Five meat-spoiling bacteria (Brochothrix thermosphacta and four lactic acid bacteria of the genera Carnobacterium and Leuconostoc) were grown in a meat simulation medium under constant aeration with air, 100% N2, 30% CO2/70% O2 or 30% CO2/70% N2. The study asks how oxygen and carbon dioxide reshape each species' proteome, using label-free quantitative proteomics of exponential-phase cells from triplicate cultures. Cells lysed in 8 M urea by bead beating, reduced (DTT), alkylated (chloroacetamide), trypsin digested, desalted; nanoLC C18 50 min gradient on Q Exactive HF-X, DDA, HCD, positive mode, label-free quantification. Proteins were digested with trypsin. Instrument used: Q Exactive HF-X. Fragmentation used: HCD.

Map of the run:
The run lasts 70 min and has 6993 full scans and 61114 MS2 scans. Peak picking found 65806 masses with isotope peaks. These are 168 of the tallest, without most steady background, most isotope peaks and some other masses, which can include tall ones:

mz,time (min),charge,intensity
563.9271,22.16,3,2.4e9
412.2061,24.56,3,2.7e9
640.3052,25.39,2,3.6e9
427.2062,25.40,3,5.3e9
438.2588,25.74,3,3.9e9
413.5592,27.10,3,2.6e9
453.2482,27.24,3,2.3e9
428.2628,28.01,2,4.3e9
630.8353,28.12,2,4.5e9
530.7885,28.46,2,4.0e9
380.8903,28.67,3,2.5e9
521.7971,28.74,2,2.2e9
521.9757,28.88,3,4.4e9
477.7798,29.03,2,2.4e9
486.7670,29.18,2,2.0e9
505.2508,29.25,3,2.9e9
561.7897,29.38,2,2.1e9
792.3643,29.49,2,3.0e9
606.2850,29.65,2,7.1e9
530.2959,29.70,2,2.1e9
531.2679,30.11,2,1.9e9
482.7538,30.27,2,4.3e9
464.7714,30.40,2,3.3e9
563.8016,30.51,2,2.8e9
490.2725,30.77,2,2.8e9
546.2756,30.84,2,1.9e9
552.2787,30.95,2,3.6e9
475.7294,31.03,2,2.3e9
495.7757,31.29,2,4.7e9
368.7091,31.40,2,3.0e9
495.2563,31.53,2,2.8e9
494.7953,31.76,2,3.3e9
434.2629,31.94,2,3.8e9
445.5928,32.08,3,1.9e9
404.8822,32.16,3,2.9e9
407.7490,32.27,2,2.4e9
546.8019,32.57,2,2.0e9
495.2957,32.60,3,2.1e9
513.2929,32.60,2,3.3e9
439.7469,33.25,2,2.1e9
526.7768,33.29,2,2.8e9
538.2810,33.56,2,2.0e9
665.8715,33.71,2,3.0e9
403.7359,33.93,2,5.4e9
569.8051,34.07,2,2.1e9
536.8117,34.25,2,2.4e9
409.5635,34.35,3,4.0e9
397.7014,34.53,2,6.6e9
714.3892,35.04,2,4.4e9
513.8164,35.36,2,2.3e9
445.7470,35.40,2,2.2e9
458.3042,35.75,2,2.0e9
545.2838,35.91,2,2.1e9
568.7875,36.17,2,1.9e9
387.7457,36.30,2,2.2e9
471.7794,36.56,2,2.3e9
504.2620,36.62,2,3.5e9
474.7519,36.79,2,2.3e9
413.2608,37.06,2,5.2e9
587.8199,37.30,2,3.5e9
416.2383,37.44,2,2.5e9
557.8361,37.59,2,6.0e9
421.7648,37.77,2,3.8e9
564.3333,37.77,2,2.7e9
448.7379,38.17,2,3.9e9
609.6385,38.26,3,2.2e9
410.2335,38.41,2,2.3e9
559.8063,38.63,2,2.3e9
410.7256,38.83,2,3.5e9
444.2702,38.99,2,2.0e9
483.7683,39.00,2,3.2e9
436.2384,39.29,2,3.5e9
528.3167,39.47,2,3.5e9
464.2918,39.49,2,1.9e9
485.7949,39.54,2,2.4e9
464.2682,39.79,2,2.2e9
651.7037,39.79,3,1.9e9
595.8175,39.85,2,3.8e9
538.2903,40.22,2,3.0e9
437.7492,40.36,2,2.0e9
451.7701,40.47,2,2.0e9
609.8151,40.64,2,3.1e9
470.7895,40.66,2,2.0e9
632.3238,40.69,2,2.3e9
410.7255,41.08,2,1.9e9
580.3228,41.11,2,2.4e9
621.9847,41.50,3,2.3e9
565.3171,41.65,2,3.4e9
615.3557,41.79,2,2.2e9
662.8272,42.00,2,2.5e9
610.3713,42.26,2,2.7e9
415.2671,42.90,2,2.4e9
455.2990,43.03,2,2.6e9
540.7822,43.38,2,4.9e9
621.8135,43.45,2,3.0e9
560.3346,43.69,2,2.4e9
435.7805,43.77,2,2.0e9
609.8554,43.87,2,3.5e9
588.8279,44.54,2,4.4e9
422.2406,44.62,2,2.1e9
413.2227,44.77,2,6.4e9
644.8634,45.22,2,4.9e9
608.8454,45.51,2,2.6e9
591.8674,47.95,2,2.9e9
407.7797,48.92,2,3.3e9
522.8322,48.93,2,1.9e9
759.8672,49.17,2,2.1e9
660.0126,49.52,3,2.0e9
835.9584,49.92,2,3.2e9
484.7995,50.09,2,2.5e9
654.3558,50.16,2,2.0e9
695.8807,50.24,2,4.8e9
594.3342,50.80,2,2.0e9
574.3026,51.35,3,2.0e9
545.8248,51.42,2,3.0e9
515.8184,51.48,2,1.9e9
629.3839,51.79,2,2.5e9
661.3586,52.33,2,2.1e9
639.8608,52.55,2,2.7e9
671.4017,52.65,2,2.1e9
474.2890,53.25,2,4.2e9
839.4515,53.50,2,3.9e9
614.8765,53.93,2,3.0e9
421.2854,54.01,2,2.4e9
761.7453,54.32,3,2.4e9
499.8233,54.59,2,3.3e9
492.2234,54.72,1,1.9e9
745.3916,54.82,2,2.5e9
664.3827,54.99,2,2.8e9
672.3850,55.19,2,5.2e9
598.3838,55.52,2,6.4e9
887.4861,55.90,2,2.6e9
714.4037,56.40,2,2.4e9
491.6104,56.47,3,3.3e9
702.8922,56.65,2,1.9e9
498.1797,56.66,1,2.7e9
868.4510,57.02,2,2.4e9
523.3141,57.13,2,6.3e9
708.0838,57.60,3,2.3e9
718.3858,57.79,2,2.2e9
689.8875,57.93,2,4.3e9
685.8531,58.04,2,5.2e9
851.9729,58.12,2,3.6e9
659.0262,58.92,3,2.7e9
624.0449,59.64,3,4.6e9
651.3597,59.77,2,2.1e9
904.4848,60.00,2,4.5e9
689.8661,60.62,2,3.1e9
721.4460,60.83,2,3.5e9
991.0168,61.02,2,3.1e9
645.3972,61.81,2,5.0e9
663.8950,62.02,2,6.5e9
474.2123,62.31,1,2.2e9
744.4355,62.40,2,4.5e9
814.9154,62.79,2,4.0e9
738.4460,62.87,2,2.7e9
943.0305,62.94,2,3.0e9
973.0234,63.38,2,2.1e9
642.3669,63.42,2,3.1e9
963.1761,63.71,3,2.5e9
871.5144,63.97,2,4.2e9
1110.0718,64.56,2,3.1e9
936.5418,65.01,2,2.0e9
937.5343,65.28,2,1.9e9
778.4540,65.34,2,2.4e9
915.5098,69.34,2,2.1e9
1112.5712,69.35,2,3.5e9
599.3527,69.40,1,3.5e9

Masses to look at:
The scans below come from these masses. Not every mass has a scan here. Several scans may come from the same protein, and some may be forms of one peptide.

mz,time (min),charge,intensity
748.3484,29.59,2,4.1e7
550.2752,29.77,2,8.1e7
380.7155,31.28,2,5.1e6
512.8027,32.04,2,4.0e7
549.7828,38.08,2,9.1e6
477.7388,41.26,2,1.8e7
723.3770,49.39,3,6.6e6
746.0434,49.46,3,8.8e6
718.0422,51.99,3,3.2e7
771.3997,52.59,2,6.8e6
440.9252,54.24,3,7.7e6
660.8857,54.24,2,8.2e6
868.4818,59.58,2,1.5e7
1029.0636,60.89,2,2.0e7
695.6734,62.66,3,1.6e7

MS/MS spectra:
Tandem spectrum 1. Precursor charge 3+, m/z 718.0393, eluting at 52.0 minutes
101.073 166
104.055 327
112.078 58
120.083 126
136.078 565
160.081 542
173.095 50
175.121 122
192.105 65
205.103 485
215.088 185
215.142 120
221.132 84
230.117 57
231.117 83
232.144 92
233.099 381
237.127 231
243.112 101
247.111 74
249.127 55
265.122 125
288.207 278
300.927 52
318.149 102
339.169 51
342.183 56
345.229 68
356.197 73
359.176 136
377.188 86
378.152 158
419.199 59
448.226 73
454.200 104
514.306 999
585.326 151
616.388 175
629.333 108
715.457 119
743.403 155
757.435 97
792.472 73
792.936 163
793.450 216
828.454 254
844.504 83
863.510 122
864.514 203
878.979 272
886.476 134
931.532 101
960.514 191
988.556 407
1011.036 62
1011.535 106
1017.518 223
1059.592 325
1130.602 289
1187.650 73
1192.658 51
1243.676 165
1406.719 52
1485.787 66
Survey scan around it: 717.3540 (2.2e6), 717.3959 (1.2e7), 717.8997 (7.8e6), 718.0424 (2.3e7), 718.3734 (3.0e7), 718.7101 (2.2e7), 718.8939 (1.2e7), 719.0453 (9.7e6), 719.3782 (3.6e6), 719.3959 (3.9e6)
Proposed sequence: MTYTAVNQILMEKDPEIR [0.99]
Source protein: Ribonuclease R (rnr, A0A5F0MHQ2)
Ion assignments:
  514.306 y4
  136.078 imm. Y
  205.103 a2
  233.099 b2
  104.055 imm. M
  1130.602 y9
  288.207 y2
  878.979 y15++
  828.454 y14++
  237.127 int. TY-CO
  1017.518 y8
  960.514 y16++
  215.088 b2-H2O
  101.073 imm. Q
  792.936 y13++
  378.152 b3-H2O
  743.403 y12++
  886.476 y7
  265.122 int. TY
  175.121 y1
  629.333 y5
  1011.535 y17++ isotope
  243.112 int. NQ
  757.435 y6
  247.111 int. TY-H2O
  356.197 int. NQI
  1485.787 y12
  1011.036 y17++
  342.183 int. VNQ
  173.095 int. TA

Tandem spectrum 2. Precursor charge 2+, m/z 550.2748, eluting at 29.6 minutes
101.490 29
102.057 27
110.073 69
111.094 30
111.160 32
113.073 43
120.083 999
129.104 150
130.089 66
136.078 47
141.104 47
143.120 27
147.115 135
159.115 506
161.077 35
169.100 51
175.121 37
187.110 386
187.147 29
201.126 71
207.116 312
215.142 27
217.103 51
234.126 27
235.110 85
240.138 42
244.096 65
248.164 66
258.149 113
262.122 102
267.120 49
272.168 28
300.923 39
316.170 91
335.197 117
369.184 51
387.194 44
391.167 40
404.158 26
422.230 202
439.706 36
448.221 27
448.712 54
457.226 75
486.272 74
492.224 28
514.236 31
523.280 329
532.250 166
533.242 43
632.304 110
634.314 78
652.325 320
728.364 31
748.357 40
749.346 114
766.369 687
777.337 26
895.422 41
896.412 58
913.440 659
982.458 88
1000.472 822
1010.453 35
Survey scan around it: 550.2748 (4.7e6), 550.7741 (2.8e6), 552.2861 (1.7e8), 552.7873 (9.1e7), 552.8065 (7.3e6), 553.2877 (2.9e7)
Proposed sequence: VSFNETSSTK [0.99]
Source protein: Ribonuclease R (rnr, A0A5F0MHQ2)
Ion assignments:
  120.083 imm. F
  1000.472 y9
  766.369 y7
  913.440 y8
  159.115 a2
  187.110 b2
  523.280 y5
  652.325 y6
  207.116 int. SF-CO
  422.230 y4
  129.104 y1-H2O
  147.115 y1
  335.197 y3
  749.346 y7-NH3
  262.122 int. FN
  316.170 b3-H2O
  982.458 y9-H2O
  235.110 int. SF
  634.314 y6-H2O
  457.226 y8++
  248.164 y2
  130.089 y1-NH3
  244.096 int. NE
  896.412 y8-NH3
  448.712 y8-NH3++
  169.100 b2-H2O
  895.422 y8-H2O
  748.357 y7-H2O
  391.167 int. FNE
  492.224 y9-NH3++
  448.221 b4
  102.057 imm. E
  234.126 int. FN-CO

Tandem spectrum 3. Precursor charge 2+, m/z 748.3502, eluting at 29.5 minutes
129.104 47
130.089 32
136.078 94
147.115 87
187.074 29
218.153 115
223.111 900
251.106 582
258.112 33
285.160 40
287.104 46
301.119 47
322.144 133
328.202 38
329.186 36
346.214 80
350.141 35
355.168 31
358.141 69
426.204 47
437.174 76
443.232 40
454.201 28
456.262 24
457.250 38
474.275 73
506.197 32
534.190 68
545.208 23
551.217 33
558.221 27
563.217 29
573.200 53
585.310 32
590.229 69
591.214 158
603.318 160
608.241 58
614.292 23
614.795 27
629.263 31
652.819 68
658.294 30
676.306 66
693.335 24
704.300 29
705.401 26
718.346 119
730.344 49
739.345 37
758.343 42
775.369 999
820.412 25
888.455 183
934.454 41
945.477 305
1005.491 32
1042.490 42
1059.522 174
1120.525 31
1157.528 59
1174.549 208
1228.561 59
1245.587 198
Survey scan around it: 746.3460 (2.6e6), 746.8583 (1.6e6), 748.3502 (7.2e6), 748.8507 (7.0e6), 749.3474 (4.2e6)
Proposed sequence: SYADNGIGDEQQAK [0.99]
Source protein: Ribonuclease R (rnr, A0A5F0MHQ2)
Ion assignments:
  775.369 y7
  223.111 a2
  251.106 b2
  945.477 y9
  1174.549 y11
  1245.587 y12
  888.455 y8
  1059.522 y10
  603.318 y5
  591.214 b6-NH3
  322.144 b3
  718.346 y6
  218.153 y2
  136.078 imm. Y
  147.115 y1
  346.214 y3
  437.174 b4
  474.275 y4
  590.229 b6-H2O
  358.141 int. ADNG
  534.190 b5-NH3
  1157.528 y11-NH3
  1228.561 y12-NH3
  608.241 b6
  129.104 y1-H2O
  301.119 int. ADN
  287.104 int. DNG
  758.343 y7-NH3
  1042.490 y10-NH3
  285.160 int. NGI
  328.202 y3-H2O
  457.250 y4-NH3
  739.345 precursor-H2O++
  329.186 y3-NH3
  350.141 int. YAD
  551.217 b5
  258.112 int. EQ
  130.089 y1-NH3
  585.310 y5-H2O
  187.074 int. AD
  704.300 b7-NH3
  614.795 y12-H2O++ isotope
  456.262 y4-H2O
  614.292 y12-H2O++

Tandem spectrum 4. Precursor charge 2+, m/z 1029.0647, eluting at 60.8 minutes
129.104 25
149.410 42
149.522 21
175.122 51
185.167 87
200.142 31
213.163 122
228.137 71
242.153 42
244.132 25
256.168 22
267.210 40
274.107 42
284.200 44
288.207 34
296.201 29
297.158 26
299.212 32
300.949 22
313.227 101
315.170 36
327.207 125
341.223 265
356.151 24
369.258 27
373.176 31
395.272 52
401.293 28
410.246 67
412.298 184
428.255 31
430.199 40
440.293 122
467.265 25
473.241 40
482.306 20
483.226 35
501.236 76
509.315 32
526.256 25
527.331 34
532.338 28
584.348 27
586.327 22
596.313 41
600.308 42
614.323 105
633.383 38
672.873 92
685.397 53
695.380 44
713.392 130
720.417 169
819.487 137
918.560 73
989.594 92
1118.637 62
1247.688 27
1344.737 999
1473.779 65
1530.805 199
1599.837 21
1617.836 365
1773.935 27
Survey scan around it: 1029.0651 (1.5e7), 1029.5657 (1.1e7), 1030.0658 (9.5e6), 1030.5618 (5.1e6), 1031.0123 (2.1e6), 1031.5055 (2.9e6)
Proposed sequence: VLAGVSGEPEEAVVSTMLLR [0.99]
Source protein: Ribonuclease R (rnr, A0A5F0MHQ2)
Ion assignments:
  1344.737 y12
  1617.836 y15
  341.223 b4
  1530.805 y14
  412.298 a5
  720.417 y6
  819.487 y7
  713.392 b8
  440.293 b5
  213.163 b2
  313.227 a4
  989.594 y9
  672.873 y12++
  185.167 a2
  918.560 y8
  228.137 int. AGV
  1473.779 y13
  1118.637 y10
  685.397 a8
  175.122 y1
  284.200 b3
  695.380 b8-H2O
  242.153 int. LAG
  274.107 int. SGE
  633.383 y5
  315.170 int. AGVS
  288.207 y2
  527.331 b6
  509.315 b6-H2O
  373.176 int. VSGE
  401.293 y3
  532.338 y4
  1773.935 y17
  1247.688 y11
  584.348 b7
  526.256 int. PEEAV
  244.132 int. GVS
  356.151 int. EPE
  1599.837 y15-H2O

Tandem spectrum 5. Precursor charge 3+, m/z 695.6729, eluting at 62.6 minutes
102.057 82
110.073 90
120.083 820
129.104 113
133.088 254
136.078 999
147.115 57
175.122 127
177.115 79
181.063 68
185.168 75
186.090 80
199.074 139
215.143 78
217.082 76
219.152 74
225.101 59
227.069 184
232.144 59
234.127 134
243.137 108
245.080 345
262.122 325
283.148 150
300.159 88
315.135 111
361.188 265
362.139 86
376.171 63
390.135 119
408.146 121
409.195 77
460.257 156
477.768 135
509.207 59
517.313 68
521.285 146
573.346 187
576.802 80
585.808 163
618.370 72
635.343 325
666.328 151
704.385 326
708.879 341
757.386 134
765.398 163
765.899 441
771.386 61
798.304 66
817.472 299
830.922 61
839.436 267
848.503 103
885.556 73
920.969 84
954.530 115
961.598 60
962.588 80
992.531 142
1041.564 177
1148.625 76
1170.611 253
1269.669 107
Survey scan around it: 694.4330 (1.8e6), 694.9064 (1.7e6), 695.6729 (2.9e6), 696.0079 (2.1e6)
Proposed sequence: EDYFNFVESHLMLVGER [0.99]
Source protein: Ribonuclease R (rnr, A0A5F0MHQ2)
Ion assignments:
  136.078 imm. Y
  120.083 imm. F
  765.899 y13++
  245.080 b2
  708.879 y12++
  704.385 y6
  262.122 int. FN
  635.343 y11++
  817.472 y7
  839.436 y14++
  361.188 y3
  1170.611 y10
  573.346 y5
  227.069 b2-H2O
  1041.564 y9
  585.808 y10++
  460.257 y4
  521.285 y9++
  477.768 y8++
  234.127 int. FN-CO
  757.386 y13-NH3++
  175.122 y1
  408.146 b3
  390.135 b3-H2O
  954.530 y8
  1269.669 y11
  110.073 imm. H
  920.969 y15++
  102.057 a1
  576.802 y10-H2O++
  409.195 int. FNF
  217.082 a2
  830.922 y14-NH3++
  225.101 int. SH

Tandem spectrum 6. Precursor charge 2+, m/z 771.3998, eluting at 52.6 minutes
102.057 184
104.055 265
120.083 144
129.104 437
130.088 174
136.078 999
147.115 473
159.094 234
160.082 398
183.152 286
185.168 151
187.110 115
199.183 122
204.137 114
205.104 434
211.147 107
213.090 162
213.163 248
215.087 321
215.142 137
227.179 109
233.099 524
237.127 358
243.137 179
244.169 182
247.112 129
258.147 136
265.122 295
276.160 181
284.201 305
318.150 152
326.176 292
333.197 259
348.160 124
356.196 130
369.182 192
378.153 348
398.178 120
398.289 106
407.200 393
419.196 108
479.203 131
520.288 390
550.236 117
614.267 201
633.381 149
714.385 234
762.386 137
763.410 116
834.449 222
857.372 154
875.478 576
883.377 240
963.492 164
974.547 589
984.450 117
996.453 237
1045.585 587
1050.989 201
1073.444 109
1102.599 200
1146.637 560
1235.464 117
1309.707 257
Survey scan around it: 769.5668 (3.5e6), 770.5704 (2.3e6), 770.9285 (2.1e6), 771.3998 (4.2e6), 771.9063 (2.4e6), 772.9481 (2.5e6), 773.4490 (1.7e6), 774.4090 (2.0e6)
Against scan 1, this peptide measures about 610.31 Da lighter. Shared peaks include that scan's b2. Moved by the same mass: that scan's y7 to 276.160 (y2 here), y8 to 407.200 (y3 here), y9 to 520.288 (y4 here), y12 to 875.478 (y7 here).
Proposed sequence: MTYTAVNQILMEK [0.99]
Source protein: Ribonuclease R (rnr, A0A5F0MHQ2)
Ion assignments:
  136.078 imm. Y
  974.547 y8
  1045.585 y9
  875.478 y7
  1146.637 y10
  233.099 b2
  147.115 y1
  129.104 y1-H2O
  205.104 a2
  407.200 y3
  520.288 y4
  237.127 int. TY-CO
  378.153 b3-H2O
  215.087 b2-H2O
  265.122 int. TY
  104.055 imm. M
  1309.707 y11
  102.057 imm. E
  276.160 y2
  130.088 y1-NH3
  258.147 y2-H2O
  479.203 b4-H2O
  356.196 int. NQI
  247.112 int. TY-H2O
  199.183 int. IL-CO
  550.236 b5-H2O
  227.179 int. IL
Probably mixed in: VDGMFHC(cam)GDSELEATDTIWK (3+), giving y2 333.197, y6 763.410, y7 834.449, y8 963.492, b11 1235.464

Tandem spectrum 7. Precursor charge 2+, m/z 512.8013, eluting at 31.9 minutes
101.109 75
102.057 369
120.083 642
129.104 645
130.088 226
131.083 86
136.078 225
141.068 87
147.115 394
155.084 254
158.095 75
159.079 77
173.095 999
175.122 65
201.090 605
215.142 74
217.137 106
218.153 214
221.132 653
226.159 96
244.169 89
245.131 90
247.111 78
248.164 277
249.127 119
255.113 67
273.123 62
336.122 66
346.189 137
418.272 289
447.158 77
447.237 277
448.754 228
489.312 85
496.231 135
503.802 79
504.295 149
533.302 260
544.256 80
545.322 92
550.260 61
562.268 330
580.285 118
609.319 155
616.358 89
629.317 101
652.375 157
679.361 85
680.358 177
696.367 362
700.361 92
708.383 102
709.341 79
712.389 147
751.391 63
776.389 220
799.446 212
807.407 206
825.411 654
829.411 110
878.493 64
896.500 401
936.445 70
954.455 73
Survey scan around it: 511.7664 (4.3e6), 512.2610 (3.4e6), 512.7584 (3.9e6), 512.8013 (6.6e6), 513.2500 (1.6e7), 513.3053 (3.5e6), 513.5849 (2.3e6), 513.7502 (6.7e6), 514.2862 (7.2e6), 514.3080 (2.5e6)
Proposed sequence: KPFYTAVAK [0.99]
Source protein: Ribonuclease R (rnr, A0A5F0MHQ2)
Ion assignments:
  129.104 y1-H2O
  120.083 imm. F
  896.500 y8
  147.115 y1
  448.754 y8++
  130.088 y1-NH3
  136.078 imm. Y
  218.153 y2
  799.446 y7
  652.375 y6
  504.295 precursor-NH3++
  580.285 int. PFYTA
  708.383 b6
  226.159 b2
  489.312 y5
  503.802 precursor-H2O++
  101.109 a1
  878.493 b8
Probably mixed in: AEEYDGLTK (2+), giving b2 201.090, y2 248.164, y4 418.272, y5 533.302, y6 696.367, y7 825.411, y8 954.455

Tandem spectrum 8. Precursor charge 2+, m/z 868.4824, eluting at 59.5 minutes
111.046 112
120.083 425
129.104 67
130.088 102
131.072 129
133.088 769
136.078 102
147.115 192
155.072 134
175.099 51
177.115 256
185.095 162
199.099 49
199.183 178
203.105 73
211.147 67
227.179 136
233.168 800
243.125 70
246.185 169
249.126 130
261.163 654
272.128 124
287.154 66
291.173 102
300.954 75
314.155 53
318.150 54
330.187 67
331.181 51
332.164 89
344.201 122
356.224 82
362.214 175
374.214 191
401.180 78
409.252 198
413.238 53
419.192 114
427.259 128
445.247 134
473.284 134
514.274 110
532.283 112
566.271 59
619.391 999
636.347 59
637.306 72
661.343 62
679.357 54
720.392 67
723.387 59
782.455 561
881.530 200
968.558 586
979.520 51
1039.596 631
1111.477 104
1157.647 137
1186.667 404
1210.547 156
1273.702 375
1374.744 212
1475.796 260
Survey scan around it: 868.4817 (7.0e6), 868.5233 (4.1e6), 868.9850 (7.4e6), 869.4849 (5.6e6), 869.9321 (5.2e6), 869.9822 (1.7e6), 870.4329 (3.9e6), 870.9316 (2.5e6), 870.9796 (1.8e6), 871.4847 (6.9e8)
Proposed sequence: IFTTSFASVYPLYVK [0.99]
Source protein: DUF2200 domain-containing protein (CKN69_05470, A0A7Z8D0S4)
Ion assignments:
  619.391 y5
  233.168 a2
  261.163 b2
  1039.596 y9
  968.558 y8
  782.455 y6
  120.083 imm. F
  1186.667 y10
  1273.702 y11
  1475.796 y13
  1374.744 y12
  881.530 y7
  409.252 y3
  147.115 y1
  374.214 int. YPL
  362.214 b3
  246.185 y2
  185.095 int. TT-H2O
  473.284 int. VYPL
  445.247 b4-H2O
  249.126 int. FT
  344.201 b3-H2O
  532.283 b5-H2O
  130.088 y1-NH3
  136.078 imm. Y
  203.105 int. TT
  211.147 int. PL
  129.104 y1-H2O
  679.357 b6-H2O
Probably mixed in: LIEAVVETDEDLMMK (2+), giving b2 227.179, b3 356.224, b4 427.259, y9 1111.477, y10 1210.547

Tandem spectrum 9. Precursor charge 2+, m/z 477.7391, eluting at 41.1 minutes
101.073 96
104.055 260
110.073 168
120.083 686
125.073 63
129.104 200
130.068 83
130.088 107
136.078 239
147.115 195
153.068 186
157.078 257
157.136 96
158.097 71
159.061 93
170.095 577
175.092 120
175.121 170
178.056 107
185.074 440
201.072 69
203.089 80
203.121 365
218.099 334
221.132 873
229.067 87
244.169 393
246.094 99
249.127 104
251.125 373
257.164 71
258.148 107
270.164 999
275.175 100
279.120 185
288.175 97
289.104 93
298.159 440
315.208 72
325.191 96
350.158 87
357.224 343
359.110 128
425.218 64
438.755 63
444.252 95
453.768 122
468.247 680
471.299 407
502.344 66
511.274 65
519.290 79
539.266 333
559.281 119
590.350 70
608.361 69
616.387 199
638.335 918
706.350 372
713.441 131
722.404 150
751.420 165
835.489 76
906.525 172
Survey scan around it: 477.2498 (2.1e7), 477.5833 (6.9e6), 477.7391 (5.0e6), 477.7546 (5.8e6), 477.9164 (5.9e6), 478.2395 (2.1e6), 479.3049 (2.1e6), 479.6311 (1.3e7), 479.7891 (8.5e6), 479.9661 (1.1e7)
Proposed sequence: TFFDEAPK [0.99]
Source protein: DUF2200 domain-containing protein (CKN69_05470, A0A7Z8D0S4)
Ion assignments:
  221.132 a2
  120.083 imm. F
  244.169 y2
  706.350 y6
  129.104 y1-H2O
  147.115 y1
  559.281 y5
  130.088 y1-NH3
  249.127 b2
  444.252 y4
  315.208 y3
Probably mixed in: NMFMAINHPVQK (3+), giving b2 246.094, y2 275.175, y4 471.299, y5 608.361, y6 722.404, y7 835.489, y8 906.525

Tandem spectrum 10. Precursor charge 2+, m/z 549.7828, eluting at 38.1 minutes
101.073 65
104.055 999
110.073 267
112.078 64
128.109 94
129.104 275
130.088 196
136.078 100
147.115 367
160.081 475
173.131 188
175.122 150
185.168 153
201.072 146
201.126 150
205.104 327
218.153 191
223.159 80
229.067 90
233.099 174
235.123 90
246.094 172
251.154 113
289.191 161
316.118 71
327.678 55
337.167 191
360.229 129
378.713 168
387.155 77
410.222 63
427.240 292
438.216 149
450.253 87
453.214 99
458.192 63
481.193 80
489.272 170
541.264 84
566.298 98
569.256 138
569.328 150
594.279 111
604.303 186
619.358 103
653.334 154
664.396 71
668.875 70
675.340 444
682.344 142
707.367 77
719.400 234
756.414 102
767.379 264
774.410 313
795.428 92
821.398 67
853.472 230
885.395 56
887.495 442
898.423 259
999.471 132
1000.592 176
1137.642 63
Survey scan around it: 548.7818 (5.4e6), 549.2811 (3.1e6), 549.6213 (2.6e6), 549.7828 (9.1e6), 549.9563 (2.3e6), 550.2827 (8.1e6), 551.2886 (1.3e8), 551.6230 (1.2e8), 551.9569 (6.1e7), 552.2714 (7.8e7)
Proposed sequence: MNPHMDLIK [0.98]
Source protein: DUF2200 domain-containing protein (CKN69_05470, A0A7Z8D0S4)
Ion assignments:
  104.055 imm. M
  147.115 y1
  427.240 y7++
  129.104 y1-H2O
  110.073 imm. H
  853.472 y7
  130.088 y1-NH3
  246.094 b2
  378.713 y6++
  594.279 int. PHMDL
  619.358 y5
  756.414 y6
  229.067 b2-NH3
  541.264 precursor-NH3++
  481.193 int. PHMD
  707.367 int. PHMDLI

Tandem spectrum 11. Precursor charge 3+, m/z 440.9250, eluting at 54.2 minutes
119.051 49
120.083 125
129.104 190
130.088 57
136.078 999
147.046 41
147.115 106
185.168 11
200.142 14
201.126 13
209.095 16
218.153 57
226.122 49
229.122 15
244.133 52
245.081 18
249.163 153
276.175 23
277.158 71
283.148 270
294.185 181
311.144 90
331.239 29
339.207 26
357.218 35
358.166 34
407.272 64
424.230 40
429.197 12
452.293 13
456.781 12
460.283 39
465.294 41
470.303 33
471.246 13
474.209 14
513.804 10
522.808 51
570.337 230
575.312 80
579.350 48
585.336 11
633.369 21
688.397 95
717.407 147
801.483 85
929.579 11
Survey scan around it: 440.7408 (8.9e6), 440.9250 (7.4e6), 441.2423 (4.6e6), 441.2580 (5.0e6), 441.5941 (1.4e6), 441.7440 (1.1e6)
Proposed sequence: YLDKLIDELAK [0.99]
Source protein: DUF2200 domain-containing protein (CKN69_05470, A0A7Z8D0S4)
Ion assignments:
  136.078 imm. Y
  129.104 y1-H2O
  249.163 a2
  147.115 y1
  688.397 y6
  801.483 y7
  575.312 y5
  277.158 b2
  218.153 y2
  130.088 y1-NH3
  244.133 int. DK
  522.808 y9++
  579.350 y10++
  465.294 y8++
  460.283 y4
  357.218 int. LDK
  358.166 int. IDE
  470.303 int. LDKL
  331.239 y3
  633.369 b5
  245.081 int. DE
  229.122 int. LD
  200.142 y2-H2O
  201.126 y2-NH3
  456.781 y8-NH3++
  929.579 y8
  513.804 y9-H2O++

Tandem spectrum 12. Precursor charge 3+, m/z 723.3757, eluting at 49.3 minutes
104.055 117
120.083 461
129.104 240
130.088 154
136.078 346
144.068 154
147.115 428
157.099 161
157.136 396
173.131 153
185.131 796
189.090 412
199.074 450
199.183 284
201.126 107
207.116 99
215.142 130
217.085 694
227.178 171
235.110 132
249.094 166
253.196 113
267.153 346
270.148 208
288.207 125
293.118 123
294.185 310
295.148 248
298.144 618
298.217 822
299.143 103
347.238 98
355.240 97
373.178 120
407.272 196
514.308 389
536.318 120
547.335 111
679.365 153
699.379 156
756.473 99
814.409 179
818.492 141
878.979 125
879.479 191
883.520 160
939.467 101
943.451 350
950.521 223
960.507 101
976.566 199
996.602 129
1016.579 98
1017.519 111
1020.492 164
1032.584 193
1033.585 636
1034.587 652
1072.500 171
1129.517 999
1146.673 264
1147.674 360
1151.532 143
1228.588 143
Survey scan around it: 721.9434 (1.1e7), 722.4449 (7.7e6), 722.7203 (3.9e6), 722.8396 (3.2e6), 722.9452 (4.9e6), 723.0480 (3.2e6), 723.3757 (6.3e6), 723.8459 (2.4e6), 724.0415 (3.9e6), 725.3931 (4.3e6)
Relative to scan 1, the neutral mass is about 16.01 Da heavier. Recurring here: that scan's y2, y4, y8, y15++ and y16++.
Proposed sequence: M(ox)TYTAVNQILMEKDPEIR [0.70]; alternatively none of these [0.30]
Source protein: Ribonuclease R (rnr, A0A5F0MHQ2), if the peptide is right
Ion assignments:
  514.308 y4
  136.078 imm. Y
  879.479 y15++ isotope
  249.094 b2
  1020.492 b9-H2O
  878.979 y15++
  288.207 y2
  104.055 imm. M
  1017.519 y8
  960.507 y16++
Probably mixed in: DTVGEEDYEIFK (2+), giving y1 147.115, b2 217.085, y2 294.185, b4 373.178, y3 407.272, y4 536.318, y5 699.379, y6 814.409, y7 943.451, y8 1072.500, y9 1129.517, y10 1228.588

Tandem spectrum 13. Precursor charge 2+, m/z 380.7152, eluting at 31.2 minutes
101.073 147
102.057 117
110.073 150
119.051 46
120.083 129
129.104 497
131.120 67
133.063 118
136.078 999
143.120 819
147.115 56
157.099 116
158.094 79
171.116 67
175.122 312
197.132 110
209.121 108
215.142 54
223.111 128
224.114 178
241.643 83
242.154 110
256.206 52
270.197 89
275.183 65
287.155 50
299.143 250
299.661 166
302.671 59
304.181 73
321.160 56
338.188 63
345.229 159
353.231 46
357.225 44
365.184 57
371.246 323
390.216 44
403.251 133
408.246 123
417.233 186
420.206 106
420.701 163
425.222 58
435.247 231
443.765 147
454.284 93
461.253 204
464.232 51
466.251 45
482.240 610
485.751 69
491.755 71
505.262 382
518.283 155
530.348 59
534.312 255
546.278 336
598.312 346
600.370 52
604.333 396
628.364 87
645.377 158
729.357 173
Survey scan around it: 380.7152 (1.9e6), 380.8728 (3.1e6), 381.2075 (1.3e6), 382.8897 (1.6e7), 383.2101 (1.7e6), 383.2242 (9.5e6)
Proposed sequence: GVVC(cam)GIR [0.90]
Source protein: DUF2200 domain-containing protein (CKN69_05470, A0A7Z8D0S4)
Ion assignments:
  129.104 a2
  604.333 y5
  505.262 y4
  175.122 y1
  345.229 y3
  157.099 b2
  270.197 y2-H2O
  158.094 y1-NH3
  302.671 y5++

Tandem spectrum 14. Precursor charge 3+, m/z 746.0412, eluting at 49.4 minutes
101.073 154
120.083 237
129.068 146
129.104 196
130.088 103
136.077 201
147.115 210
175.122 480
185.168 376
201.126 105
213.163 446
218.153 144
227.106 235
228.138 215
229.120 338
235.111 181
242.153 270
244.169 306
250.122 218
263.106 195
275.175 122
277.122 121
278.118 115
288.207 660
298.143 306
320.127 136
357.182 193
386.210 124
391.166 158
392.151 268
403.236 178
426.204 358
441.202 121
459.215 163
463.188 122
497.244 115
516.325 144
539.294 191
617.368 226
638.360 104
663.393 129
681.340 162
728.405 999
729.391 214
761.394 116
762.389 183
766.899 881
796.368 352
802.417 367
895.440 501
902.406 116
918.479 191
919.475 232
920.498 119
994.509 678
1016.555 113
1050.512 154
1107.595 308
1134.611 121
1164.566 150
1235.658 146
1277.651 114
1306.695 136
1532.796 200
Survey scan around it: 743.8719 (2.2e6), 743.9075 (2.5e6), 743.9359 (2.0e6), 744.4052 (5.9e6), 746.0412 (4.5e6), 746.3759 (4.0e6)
Proposed sequence: GAIDFEAPEAQIVVDENGHPK [0.90]
Source protein: Ribonuclease R (rnr, A0A5F0MHQ2)
Ion assignments:
  766.899 y14++
  994.509 y9
  895.440 y8
  802.417 y15++
  426.204 int. PEAQ
  796.368 y7
  1107.595 y10
  244.169 y2
  298.143 int. EAP
  242.153 b3
  392.151 int. DFE
  120.083 imm. F
  147.115 y1
  1532.796 y14
  129.104 y1-H2O
  357.182 b4
  539.294 int. PEAQI
  681.340 y6
  101.073 a2
  1235.658 y11
  129.068 b2
  1306.695 y12
  463.188 int. DFEA
  638.360 int. PEAQIV
  130.088 y1-NH3

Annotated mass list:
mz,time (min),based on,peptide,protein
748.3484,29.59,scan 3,SYADNGIGDEQQAK,rnr
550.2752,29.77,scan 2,VSFNETSSTK,rnr
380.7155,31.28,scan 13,GVVC(cam)GIR,DUF2200 domain-containing protein (A0A7Z8D0S4)
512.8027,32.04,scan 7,KPFYTAVAK,rnr
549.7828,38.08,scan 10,MNPHMDLIK,DUF2200 domain-containing protein (A0A7Z8D0S4)
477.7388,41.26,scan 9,TFFDEAPK,DUF2200 domain-containing protein (A0A7Z8D0S4)
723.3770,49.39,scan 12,M(ox)TYTAVNQILMEKDPEIR (uncertain),"rnr, if the peptide is right"
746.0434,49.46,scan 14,GAIDFEAPEAQIVVDENGHPK,rnr
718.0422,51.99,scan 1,MTYTAVNQILMEKDPEIR,rnr
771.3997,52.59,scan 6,MTYTAVNQILMEK,rnr
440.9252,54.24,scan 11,YLDKLIDELAK,DUF2200 domain-containing protein (A0A7Z8D0S4)
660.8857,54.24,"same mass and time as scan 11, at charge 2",YLDKLIDELAK,DUF2200 domain-containing protein (A0A7Z8D0S4)
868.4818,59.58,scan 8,IFTTSFASVYPLYVK,DUF2200 domain-containing protein (A0A7Z8D0S4)
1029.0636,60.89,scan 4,VLAGVSGEPEEAVVSTMLLR,rnr
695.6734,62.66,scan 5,EDYFNFVESHLMLVGER,rnr

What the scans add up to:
- Scans 1, 2, 3, 4, 5, 6, 7 and 14: 8 peptides of Ribonuclease R (rnr, A0A5F0MHQ2). These scans cover residues 382-399, 427-447, 525-544, 587-600, 674-690, 772-781 and 791-799 of its 804 residues. Scan 12 may belong here too.
- Scans 8, 9, 10, 11 and 13: 5 peptides of DUF2200 domain-containing protein (CKN69_05470, A0A7Z8D0S4). These scans cover residues 6-20, 59-82 and 96-106 of its 117 residues.